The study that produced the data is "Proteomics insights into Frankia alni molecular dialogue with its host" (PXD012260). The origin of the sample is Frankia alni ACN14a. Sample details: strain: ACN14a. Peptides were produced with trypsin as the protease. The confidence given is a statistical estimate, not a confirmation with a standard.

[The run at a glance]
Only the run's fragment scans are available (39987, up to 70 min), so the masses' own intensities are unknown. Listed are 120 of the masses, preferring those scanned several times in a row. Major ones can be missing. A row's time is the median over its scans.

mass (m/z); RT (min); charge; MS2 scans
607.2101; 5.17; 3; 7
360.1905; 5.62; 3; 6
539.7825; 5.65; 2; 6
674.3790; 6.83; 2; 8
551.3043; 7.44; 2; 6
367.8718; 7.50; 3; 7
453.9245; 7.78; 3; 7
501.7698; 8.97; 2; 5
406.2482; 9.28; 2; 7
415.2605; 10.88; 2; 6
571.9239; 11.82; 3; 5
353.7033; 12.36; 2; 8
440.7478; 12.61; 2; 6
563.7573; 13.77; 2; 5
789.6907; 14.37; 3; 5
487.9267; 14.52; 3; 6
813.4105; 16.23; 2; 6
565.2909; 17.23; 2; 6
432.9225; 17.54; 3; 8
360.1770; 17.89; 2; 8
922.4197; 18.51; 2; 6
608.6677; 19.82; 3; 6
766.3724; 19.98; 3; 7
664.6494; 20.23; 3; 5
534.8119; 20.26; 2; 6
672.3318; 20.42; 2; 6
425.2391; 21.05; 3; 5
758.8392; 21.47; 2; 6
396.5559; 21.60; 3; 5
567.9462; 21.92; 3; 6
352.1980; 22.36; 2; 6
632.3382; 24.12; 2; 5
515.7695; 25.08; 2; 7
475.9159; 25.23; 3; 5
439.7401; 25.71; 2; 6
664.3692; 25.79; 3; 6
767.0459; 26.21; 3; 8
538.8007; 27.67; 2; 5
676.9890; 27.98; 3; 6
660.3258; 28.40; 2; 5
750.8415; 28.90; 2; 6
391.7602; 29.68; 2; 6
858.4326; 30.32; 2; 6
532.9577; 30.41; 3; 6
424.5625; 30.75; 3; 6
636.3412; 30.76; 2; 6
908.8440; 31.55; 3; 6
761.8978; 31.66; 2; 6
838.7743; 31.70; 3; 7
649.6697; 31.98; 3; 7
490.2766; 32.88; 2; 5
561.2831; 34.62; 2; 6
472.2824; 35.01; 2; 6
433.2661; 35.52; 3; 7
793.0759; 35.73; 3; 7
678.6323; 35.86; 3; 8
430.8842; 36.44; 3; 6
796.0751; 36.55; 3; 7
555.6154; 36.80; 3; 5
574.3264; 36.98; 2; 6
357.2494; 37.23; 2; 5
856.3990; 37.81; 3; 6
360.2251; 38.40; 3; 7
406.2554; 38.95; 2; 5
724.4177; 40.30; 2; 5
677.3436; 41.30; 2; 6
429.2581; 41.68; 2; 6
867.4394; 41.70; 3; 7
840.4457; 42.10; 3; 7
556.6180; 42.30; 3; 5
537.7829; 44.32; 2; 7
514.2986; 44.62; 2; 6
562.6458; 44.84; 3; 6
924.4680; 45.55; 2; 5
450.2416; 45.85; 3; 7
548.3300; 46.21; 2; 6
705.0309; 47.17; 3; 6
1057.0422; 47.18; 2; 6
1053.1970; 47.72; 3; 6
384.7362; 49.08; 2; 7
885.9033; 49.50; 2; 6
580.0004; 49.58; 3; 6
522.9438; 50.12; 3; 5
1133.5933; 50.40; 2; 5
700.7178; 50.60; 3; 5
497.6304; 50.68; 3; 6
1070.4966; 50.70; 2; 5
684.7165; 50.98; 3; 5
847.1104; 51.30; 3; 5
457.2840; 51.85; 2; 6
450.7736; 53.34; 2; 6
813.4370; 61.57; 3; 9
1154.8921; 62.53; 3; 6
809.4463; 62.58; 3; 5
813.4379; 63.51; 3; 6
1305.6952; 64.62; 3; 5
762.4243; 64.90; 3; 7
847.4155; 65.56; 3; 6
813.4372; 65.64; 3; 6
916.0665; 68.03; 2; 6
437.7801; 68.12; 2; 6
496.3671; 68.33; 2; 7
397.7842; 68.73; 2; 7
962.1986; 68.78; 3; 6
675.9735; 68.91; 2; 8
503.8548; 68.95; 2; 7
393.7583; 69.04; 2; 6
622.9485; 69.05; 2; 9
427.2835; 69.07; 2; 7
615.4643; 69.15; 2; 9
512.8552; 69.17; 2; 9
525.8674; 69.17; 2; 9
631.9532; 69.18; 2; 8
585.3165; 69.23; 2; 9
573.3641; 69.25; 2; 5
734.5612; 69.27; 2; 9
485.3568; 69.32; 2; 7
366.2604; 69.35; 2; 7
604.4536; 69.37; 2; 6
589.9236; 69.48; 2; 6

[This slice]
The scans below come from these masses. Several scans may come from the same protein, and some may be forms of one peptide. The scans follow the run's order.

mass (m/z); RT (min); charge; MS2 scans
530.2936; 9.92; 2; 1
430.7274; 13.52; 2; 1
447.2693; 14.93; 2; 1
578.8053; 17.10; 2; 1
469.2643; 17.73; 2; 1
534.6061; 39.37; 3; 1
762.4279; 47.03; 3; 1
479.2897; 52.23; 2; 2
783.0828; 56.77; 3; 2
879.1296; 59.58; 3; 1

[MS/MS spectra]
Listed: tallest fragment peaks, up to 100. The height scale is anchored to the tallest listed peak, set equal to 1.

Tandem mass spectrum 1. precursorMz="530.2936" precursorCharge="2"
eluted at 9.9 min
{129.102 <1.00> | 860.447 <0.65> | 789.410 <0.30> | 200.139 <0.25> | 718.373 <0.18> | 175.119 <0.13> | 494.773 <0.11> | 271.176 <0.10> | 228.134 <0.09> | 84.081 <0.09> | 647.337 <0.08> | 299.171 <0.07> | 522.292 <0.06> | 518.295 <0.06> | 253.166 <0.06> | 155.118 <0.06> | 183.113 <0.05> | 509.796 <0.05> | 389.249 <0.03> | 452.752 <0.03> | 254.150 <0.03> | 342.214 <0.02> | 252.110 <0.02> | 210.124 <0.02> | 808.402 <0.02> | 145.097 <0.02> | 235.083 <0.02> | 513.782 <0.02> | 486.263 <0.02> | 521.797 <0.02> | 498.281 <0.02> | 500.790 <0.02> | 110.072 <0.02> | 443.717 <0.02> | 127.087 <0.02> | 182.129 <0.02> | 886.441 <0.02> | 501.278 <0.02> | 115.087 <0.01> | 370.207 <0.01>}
Peak labels: 175.12 y1; 389.25 y3; 518.30 y4; 647.34 y5; 718.37 y6; 789.41 y7; 860.45 y8; 494.77 y9^2; 200.14 b2; 271.18 b3; 342.21 b4; 486.26 y9-NH3^2; 182.13 b2-H2O; 183.11 b2-NH3; 253.17 b3-H2O; 254.15 b3-NH3; 84.08 imm K-NH3
Possible identities: {"AKAAAEETIR": 0.99}

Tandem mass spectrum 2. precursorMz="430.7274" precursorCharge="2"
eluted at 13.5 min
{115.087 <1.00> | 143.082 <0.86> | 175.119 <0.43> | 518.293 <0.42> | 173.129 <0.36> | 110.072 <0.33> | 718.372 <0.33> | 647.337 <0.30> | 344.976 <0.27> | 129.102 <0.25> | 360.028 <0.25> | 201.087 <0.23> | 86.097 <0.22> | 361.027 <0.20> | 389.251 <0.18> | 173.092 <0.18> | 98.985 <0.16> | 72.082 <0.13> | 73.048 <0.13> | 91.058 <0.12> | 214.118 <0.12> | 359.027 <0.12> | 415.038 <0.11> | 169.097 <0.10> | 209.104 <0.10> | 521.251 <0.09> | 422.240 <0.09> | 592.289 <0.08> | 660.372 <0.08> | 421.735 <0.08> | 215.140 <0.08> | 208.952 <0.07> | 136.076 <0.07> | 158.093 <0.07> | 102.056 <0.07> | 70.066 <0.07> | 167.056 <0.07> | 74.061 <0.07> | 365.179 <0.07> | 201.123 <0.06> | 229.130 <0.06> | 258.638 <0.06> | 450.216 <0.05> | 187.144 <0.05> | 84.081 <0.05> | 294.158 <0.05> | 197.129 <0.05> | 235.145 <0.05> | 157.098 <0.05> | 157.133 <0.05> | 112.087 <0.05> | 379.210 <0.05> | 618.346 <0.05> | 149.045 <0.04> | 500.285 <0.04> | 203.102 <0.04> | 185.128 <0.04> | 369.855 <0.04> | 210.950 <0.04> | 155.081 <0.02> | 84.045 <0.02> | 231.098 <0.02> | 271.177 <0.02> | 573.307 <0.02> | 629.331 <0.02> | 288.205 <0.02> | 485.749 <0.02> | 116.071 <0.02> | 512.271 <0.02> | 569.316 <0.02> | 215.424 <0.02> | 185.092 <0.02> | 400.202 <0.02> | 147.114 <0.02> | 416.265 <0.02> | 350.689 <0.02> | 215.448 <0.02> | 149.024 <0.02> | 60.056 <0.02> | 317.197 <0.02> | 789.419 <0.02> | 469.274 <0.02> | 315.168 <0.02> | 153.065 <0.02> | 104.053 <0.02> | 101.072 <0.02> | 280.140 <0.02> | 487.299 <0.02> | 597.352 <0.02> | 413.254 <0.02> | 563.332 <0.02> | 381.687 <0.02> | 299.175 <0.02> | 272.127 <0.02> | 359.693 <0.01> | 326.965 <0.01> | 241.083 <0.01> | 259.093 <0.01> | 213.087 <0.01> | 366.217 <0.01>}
Against scan 1, the neutral mass is about 199.13 Da lighter. The peaks in common include that scan's y1, y3, y4, y5, y6 and y7. Shifted by that mass: that scan's b4 to 143.08 (b2 here).
Peak labels: 175.12 y1; 288.21 y2; 389.25 y3; 518.29 y4; 647.34 y5; 718.37 y6; 359.69 y6^2; 789.42 y7; 143.08 b2; 214.12 b3; 158.09 y1-NH3; 271.18 y2-NH3; 500.29 y4-H2O; 629.33 y5-H2O; 315.17 y5-H2O^2; 350.69 y6-H2O^2; 115.09 a2; 173.09 internal AE-CO; 187.14 internal TI-CO; 197.13 internal TI-H2O; 201.09 internal AE; 203.10 internal ET-CO; 213.09 internal ET-H2O; 215.14 internal TI; 231.10 internal ET; 241.08 internal EE-H2O; 259.09 internal EE; 272.13 internal AAE; 74.06 imm T; 84.05 imm E-H2O; 86.10 imm L/I; 102.06 imm E; 112.09 imm R-NH3
Possible identities: {"AAAEETIR": 0.99}

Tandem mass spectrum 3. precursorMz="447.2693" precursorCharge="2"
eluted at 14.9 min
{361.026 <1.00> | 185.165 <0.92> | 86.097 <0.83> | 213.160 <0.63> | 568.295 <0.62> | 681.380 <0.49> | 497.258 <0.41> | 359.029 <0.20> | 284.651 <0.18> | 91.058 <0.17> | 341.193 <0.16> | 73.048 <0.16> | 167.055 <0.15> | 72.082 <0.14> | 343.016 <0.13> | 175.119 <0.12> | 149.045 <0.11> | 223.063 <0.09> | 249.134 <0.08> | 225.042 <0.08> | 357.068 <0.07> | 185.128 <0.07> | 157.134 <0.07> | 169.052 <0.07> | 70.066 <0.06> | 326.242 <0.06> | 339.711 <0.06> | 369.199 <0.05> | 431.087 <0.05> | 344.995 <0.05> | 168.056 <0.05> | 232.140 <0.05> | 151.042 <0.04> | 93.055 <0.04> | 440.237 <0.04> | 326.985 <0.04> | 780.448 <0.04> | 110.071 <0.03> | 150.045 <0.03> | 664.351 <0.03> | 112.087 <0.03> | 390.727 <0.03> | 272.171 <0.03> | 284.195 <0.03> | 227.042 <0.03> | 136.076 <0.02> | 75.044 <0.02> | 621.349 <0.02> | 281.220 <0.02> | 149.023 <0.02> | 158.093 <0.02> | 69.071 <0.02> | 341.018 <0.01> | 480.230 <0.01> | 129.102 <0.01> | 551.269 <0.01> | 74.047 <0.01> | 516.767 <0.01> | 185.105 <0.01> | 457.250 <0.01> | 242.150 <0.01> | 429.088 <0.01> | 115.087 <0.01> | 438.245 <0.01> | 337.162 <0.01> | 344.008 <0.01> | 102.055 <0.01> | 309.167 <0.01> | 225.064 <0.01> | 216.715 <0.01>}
Peak labels: 175.12 y1; 232.14 y2; 369.20 y3; 440.24 y4; 497.26 y5; 249.13 y5^2; 568.30 y6; 284.65 y6^2; 681.38 y7; 341.19 y7^2; 780.45 y8; 390.73 y8^2; 213.16 b2; 326.24 b3; 158.09 y1-NH3; 480.23 y5-NH3; 551.27 y6-NH3; 664.35 y7-NH3; 185.17 a2; 157.13 internal IA-CO; 185.13 internal IA; 242.15 internal IAG; 284.20 internal VIA; 337.16 internal AGAH; 72.08 imm V; 86.10 imm L/I; 110.07 imm H; 112.09 imm R-NH3
Possible identities: {"IVIAGAHGR": 0.99}

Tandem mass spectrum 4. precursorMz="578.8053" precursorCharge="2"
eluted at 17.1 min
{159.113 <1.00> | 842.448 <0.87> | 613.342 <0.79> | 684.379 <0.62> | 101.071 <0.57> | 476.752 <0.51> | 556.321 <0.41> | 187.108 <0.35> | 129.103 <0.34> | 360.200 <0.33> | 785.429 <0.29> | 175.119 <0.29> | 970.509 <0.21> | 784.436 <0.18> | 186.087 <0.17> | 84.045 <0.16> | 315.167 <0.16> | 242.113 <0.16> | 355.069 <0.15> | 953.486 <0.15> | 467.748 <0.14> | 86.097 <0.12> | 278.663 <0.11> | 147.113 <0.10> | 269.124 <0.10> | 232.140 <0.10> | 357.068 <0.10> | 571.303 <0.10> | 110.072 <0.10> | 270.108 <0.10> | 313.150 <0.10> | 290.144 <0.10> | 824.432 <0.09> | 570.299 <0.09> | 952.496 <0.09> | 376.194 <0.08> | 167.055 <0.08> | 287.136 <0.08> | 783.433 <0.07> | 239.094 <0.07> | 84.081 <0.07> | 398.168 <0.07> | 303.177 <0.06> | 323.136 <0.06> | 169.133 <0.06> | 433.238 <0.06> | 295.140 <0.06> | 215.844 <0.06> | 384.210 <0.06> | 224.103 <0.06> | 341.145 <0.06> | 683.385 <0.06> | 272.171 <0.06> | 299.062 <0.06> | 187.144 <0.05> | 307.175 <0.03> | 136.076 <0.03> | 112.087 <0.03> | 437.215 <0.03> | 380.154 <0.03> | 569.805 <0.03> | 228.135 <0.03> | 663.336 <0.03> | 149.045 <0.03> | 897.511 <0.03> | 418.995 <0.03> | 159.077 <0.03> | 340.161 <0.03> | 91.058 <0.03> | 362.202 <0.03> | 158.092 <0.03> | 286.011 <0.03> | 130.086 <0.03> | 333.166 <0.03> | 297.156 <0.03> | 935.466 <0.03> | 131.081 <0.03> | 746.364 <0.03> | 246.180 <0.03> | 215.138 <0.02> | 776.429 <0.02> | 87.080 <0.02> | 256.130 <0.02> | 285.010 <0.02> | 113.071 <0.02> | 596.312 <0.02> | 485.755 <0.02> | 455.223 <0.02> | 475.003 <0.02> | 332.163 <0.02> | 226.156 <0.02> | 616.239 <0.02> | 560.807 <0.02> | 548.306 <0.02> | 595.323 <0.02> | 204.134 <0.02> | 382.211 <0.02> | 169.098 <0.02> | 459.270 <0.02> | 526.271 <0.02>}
Peak labels: 175.12 y1; 232.14 y2; 303.18 y3; 360.20 y4; 459.27 y5; 556.32 y6; 278.66 y6^2; 613.34 y7; 307.18 y7^2; 684.38 y8; 785.43 y9; 842.45 y10; 970.51 y11; 485.76 y11^2; 187.11 b2; 315.17 b3; 158.09 y1-NH3; 596.31 y7-NH3; 384.21 y9-H2O^2; 824.43 y10-H2O; 952.50 y11-H2O; 953.49 y11-NH3; 476.75 y11-H2O^2; 169.10 b2-H2O; 297.16 b3-H2O; 455.22 b5-H2O; 159.11 a2; 569.81 prec-H2O^2; 570.30 prec-NH3^2; 131.08 internal GT-CO; 159.08 internal GT; 186.09 internal QG; 228.14 internal VQ; 269.12 internal QGT-H2O; 287.14 internal QGT; 382.21 internal PVGAG; 84.05 imm Q-NH3; 101.07 imm Q; 112.09 imm R-NH3
Possible identities: {"SVQGTAGPVGAGR": 0.99}

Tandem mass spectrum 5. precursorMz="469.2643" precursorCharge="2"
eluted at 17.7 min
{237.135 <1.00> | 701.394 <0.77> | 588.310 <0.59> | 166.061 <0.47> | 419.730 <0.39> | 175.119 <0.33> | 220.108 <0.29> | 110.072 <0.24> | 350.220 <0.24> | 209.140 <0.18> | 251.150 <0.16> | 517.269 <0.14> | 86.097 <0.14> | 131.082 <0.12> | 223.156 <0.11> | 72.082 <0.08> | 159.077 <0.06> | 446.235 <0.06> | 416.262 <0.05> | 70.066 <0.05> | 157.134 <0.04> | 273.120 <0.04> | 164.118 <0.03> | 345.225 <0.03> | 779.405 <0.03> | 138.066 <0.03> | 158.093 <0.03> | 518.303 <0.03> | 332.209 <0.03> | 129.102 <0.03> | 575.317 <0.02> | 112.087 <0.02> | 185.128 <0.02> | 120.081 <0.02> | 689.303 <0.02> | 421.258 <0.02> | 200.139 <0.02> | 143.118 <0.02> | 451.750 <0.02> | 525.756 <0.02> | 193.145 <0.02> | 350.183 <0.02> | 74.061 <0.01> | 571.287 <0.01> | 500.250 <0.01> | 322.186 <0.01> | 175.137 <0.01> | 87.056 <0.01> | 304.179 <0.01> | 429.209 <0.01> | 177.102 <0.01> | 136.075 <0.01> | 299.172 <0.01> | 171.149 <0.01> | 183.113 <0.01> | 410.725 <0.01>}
Peak labels: 175.12 y1; 446.24 y4; 517.27 y5; 588.31 y6; 701.39 y7; 419.73 y8^2; 237.14 b2; 350.22 b3; 421.26 b4; 158.09 y1-NH3; 273.12 y2-NH3; 429.21 y4-NH3; 500.25 y5-NH3; 571.29 y6-NH3; 410.73 y8-H2O^2; 332.21 b3-H2O; 209.14 a2; 157.13 internal LA-CO; 185.13 internal LA; 223.16 internal HL-CO; 251.15 internal HL; 299.17 internal AAGV; 322.19 internal HLA; 72.08 imm V; 86.10 imm L/I; 110.07 imm H; 112.09 imm R-NH3
Possible identities: {"VHLAAGVDR": 0.99}

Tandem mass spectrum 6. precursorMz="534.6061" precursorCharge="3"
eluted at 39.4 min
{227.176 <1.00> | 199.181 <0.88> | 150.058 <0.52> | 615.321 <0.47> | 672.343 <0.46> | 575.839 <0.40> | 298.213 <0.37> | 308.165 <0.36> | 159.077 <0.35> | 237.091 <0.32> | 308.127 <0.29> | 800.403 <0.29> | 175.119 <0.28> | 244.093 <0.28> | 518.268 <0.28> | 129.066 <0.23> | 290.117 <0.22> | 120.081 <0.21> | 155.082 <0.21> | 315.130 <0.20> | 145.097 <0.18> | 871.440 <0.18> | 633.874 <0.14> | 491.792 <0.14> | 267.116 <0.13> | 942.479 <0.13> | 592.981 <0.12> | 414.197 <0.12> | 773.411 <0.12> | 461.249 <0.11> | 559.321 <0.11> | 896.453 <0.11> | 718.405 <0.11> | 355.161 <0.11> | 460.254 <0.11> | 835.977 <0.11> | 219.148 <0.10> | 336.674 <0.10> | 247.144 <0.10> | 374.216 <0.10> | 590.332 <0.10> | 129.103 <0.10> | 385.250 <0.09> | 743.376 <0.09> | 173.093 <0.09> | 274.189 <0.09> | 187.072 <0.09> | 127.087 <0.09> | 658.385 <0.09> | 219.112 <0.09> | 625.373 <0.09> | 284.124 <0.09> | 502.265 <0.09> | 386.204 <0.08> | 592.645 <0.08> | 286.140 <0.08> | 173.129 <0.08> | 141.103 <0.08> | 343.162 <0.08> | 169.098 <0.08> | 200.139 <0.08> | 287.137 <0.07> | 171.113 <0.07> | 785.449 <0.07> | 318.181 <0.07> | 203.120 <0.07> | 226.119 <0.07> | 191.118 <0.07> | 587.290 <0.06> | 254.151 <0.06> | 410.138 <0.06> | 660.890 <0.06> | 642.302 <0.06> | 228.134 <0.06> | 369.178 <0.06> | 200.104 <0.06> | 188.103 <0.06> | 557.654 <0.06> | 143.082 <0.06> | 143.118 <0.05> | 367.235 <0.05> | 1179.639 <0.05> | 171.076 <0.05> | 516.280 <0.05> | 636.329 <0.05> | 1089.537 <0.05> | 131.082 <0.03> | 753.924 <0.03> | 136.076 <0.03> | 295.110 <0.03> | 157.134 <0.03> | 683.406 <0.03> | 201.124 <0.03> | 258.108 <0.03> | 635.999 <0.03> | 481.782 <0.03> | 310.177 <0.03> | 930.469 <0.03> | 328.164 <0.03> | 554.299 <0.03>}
Peak labels: 175.12 y1; 374.22 y4; 461.25 y5; 518.27 y6; 615.32 y7; 308.17 y7^2; 672.34 y8; 336.67 y8^2; 743.38 y9; 800.40 y10; 871.44 y11; 942.48 y12; 1089.54 y13; 129.07 b2; 244.09 b3; 315.13 b4; 414.20 b5; 930.47 b11; 328.16 y8-NH3^2; 287.14 a4; 386.20 a5; 200.10 internal AAG; 226.12 internal AGP; 258.11 internal ADA; 286.14 internal DAV; 318.18 internal VFA; 120.08 imm F
Possible identities: {"GADAVVFAAGAGPGSGAAR": 0.99}

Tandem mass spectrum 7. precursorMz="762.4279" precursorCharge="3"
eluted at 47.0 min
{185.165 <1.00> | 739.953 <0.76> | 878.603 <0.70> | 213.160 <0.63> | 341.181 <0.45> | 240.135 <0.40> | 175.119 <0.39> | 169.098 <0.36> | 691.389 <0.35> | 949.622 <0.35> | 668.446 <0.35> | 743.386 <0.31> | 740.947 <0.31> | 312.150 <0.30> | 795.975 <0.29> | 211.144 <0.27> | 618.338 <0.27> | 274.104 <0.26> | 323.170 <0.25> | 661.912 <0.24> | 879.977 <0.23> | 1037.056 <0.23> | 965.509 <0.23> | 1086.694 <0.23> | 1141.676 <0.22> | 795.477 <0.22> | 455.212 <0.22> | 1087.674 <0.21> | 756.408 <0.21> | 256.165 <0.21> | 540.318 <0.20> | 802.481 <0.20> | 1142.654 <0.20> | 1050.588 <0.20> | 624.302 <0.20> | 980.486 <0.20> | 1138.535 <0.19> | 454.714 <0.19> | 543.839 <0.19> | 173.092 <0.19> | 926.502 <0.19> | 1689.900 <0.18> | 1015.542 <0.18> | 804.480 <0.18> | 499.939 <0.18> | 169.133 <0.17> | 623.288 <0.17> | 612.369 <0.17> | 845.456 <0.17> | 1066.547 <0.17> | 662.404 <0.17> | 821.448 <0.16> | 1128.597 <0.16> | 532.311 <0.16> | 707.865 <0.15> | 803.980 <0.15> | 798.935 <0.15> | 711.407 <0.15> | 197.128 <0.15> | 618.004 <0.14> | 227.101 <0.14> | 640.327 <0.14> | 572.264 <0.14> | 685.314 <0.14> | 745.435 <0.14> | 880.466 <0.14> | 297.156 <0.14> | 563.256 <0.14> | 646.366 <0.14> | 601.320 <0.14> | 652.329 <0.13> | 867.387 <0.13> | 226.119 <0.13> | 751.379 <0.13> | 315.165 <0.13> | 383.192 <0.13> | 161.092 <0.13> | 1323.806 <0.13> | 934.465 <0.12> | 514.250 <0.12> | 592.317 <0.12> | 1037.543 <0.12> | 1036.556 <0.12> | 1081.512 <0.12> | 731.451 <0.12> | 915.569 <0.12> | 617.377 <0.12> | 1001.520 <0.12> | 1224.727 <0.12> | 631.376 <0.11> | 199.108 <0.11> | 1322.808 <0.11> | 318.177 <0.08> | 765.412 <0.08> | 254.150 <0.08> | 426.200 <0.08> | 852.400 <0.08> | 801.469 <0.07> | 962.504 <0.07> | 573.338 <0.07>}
Peak labels: -
Possible identities: none found

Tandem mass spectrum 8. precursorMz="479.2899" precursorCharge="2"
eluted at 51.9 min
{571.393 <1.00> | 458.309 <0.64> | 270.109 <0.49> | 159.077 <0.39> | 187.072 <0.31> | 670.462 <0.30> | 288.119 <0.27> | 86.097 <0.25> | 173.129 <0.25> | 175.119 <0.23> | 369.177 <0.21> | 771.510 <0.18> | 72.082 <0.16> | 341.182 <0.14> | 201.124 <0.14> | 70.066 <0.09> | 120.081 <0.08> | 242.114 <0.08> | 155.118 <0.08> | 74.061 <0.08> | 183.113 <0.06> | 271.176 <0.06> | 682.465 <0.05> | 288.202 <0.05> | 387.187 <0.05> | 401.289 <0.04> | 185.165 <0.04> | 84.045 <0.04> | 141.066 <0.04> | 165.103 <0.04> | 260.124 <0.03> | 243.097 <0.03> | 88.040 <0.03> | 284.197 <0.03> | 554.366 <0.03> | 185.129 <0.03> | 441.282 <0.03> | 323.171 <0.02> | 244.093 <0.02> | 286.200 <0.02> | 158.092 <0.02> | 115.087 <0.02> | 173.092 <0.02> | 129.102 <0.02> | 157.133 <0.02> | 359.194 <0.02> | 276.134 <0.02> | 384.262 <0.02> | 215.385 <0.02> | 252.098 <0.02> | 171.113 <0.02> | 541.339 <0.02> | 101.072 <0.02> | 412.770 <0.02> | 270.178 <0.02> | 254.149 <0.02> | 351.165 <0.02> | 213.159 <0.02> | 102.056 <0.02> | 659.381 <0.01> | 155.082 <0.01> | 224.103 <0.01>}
Peak labels: 175.12 y1; 288.20 y2; 401.29 y3; 458.31 y4; 571.39 y5; 286.20 y5^2; 670.46 y6; 771.51 y7; 187.07 b2; 288.12 b3; 387.19 b4; 158.09 y1-NH3; 271.18 y2-NH3; 384.26 y3-NH3; 441.28 y4-NH3; 554.37 y5-NH3; 412.77 y8-H2O^2; 270.11 b3-H2O; 369.18 b4-H2O; 88.04 a1; 159.08 a2; 260.12 a3; 359.19 a4; 155.08 internal AT-H2O; 171.11 internal IG; 173.09 internal AT; 173.13 internal TV-CO; 183.11 internal TV-H2O; 185.17 internal VI-CO; 201.12 internal TV; 213.16 internal VI; 284.20 internal IGL; 72.08 imm V; 74.06 imm T; 86.10 imm L/I
Possible identities: {"DATVIGLIR": 0.99}

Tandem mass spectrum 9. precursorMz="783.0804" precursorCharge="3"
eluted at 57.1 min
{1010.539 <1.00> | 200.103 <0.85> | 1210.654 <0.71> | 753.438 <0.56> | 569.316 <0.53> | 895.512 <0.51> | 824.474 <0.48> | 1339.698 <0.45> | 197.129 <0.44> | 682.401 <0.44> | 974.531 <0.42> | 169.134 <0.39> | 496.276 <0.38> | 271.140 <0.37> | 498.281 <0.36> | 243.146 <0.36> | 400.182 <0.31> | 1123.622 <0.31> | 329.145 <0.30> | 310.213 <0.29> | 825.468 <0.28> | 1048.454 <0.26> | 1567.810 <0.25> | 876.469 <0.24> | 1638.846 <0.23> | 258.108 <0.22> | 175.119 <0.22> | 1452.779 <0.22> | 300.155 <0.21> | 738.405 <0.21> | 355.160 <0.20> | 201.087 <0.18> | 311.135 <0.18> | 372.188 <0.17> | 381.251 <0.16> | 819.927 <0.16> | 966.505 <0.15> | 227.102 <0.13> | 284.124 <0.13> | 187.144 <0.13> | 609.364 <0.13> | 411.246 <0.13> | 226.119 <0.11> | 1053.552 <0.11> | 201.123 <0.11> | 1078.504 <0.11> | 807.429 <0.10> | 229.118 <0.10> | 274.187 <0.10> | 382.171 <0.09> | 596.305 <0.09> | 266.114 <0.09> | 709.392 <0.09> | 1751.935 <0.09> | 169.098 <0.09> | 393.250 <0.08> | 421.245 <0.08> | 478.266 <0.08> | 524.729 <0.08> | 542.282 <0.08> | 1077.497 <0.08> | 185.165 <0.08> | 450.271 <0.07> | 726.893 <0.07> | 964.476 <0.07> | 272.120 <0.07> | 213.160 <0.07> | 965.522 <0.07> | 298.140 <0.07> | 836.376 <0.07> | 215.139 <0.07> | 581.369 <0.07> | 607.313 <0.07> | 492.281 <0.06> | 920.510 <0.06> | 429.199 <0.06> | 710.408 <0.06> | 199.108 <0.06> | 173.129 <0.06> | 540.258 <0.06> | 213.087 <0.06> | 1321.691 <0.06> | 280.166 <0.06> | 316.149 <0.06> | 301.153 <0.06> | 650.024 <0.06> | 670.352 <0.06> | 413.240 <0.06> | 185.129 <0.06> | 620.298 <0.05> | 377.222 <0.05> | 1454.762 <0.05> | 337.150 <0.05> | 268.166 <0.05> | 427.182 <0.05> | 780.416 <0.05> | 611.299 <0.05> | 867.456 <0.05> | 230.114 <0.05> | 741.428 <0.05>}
Peak labels: 175.12 y1; 274.19 y2; 411.25 y3; 498.28 y4; 569.32 y5; 682.40 y6; 753.44 y7; 377.22 y7^2; 824.47 y8; 895.51 y9; 1010.54 y10; 1123.62 y11; 1210.65 y12; 1339.70 y13; 670.35 y13^2; 1452.78 y14; 726.89 y14^2; 1567.81 y15; 1638.85 y16; 819.93 y16^2; 1751.94 y17; 876.47 y17^2; 974.53 y19^2; 200.10 b3; 271.14 b4; 400.18 b5; 596.31 b7; 709.39 b8; 1321.69 y13-H2O; 867.46 y17-H2O^2; 965.52 y19-H2O^2; 382.17 b5-H2O; 243.15 a4; 372.19 a5; 169.13 internal PV-CO; 173.13 internal SI-CO; 185.13 internal LA; 185.17 internal VL-CO; 197.13 internal PV; 199.11 internal EP-CO; 201.09 internal AE; 201.12 internal SI; 213.16 internal VL; 227.10 internal EP; 229.12 internal DL; 258.11 internal GAE; 298.14 internal AEP; 300.16 internal LAD; 310.21 internal PVL; 316.15 internal SID; 329.15 internal AGAE; 355.16 internal GAEP; 381.25 internal PVLA; 413.24 internal LADL; 429.20 internal ADLE; 496.28 internal PVLAD; 609.36 internal PVLADL
Possible identities: {"AAGAEPVLADLESIDAAALASHVR": 0.99}

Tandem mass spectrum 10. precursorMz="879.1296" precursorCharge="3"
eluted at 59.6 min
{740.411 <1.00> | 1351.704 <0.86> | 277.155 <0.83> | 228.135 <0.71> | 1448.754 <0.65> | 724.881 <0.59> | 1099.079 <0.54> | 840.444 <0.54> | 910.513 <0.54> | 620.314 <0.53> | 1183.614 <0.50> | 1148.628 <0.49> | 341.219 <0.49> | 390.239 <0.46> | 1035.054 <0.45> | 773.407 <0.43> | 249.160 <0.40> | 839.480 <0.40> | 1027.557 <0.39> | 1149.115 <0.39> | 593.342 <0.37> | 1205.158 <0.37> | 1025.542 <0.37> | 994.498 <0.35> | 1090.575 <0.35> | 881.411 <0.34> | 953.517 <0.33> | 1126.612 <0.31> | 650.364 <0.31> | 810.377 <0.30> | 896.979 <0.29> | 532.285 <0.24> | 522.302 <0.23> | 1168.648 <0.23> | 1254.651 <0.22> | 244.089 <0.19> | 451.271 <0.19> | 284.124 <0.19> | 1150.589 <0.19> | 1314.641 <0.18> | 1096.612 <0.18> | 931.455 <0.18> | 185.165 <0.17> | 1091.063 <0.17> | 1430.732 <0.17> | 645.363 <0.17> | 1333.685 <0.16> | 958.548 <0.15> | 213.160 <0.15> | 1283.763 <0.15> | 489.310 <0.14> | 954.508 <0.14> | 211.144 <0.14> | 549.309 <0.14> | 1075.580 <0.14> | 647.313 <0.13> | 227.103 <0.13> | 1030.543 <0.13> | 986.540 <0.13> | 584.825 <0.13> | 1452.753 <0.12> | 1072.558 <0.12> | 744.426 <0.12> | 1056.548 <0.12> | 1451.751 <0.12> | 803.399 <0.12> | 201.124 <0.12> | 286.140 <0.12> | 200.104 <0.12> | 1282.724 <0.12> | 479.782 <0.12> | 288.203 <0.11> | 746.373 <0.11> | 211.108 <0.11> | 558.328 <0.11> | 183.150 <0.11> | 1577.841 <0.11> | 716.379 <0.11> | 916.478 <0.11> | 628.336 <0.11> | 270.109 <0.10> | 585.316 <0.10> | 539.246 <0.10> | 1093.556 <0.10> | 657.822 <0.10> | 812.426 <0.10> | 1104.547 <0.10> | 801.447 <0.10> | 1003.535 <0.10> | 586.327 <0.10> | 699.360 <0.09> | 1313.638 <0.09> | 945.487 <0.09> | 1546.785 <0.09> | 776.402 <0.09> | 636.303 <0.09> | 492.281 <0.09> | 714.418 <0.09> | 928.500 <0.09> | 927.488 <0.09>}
Peak labels: 288.20 y2; 451.27 y3; 522.30 y4; 593.34 y5; 740.41 y6; 839.48 y7; 910.51 y8; 1025.54 y9; 1183.61 y11; 1254.65 y12; 1351.70 y13; 1448.75 y14; 724.88 y14^2; 773.41 y15^2; 277.16 b2; 390.24 b3; 489.31 b4; 1090.58 b11; 1333.69 y13-H2O; 1430.73 y14-H2O; 558.33 b5-H2O; 645.36 b6-H2O; 744.43 b7-H2O; 801.45 b8-H2O; 249.16 a2; 185.17 internal LV-CO; 213.16 internal LV; 270.11 internal DGP; 286.14 internal DAV; 539.25 internal PPAGTD
Possible identities: {"YLLVSSVGVDGPPPAGTDAVFAAYLR": 0.99}

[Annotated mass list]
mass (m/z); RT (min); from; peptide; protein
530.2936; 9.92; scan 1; AKAAAEETIR; NAD(P)-binding domain-containing protein (Q0RHV5)
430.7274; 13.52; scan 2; AAAEETIR; NAD(P)-binding domain-containing protein (Q0RHV5)
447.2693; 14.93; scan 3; IVIAGAHGR; NAD(P)-binding domain-containing protein (Q0RHV5)
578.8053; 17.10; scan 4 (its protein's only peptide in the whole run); SVQGTAGPVGAGR; Acyl carrier protein (Partial match) (Q0RQG8) (rests on one peptide)
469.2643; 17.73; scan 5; VHLAAGVDR; NAD(P)-binding domain-containing protein (Q0RHV5)
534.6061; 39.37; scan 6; GADAVVFAAGAGPGSGAAR; NAD(P)-binding domain-containing protein (Q0RHV5)
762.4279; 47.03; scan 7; not assigned; -
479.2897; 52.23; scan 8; DATVIGLIR; NAD(P)-binding domain-containing protein (Q0RHV5)
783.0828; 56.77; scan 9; AAGAEPVLADLESIDAAALASHVR; NAD(P)-binding domain-containing protein (Q0RHV5)
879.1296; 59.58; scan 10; YLLVSSVGVDGPPPAGTDAVFAAYLR; NAD(P)-binding domain-containing protein (Q0RHV5)

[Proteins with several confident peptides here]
- Scans 1, 2, 3, 5, 6, 8, 9 and 10: 8 peptides of NAD(P)-binding domain-containing protein (FRAAL4276, Q0RHV5). These scans cover residues 3-11, 24-32, 42-84, 108-143 and 166-174 of its 219 residues.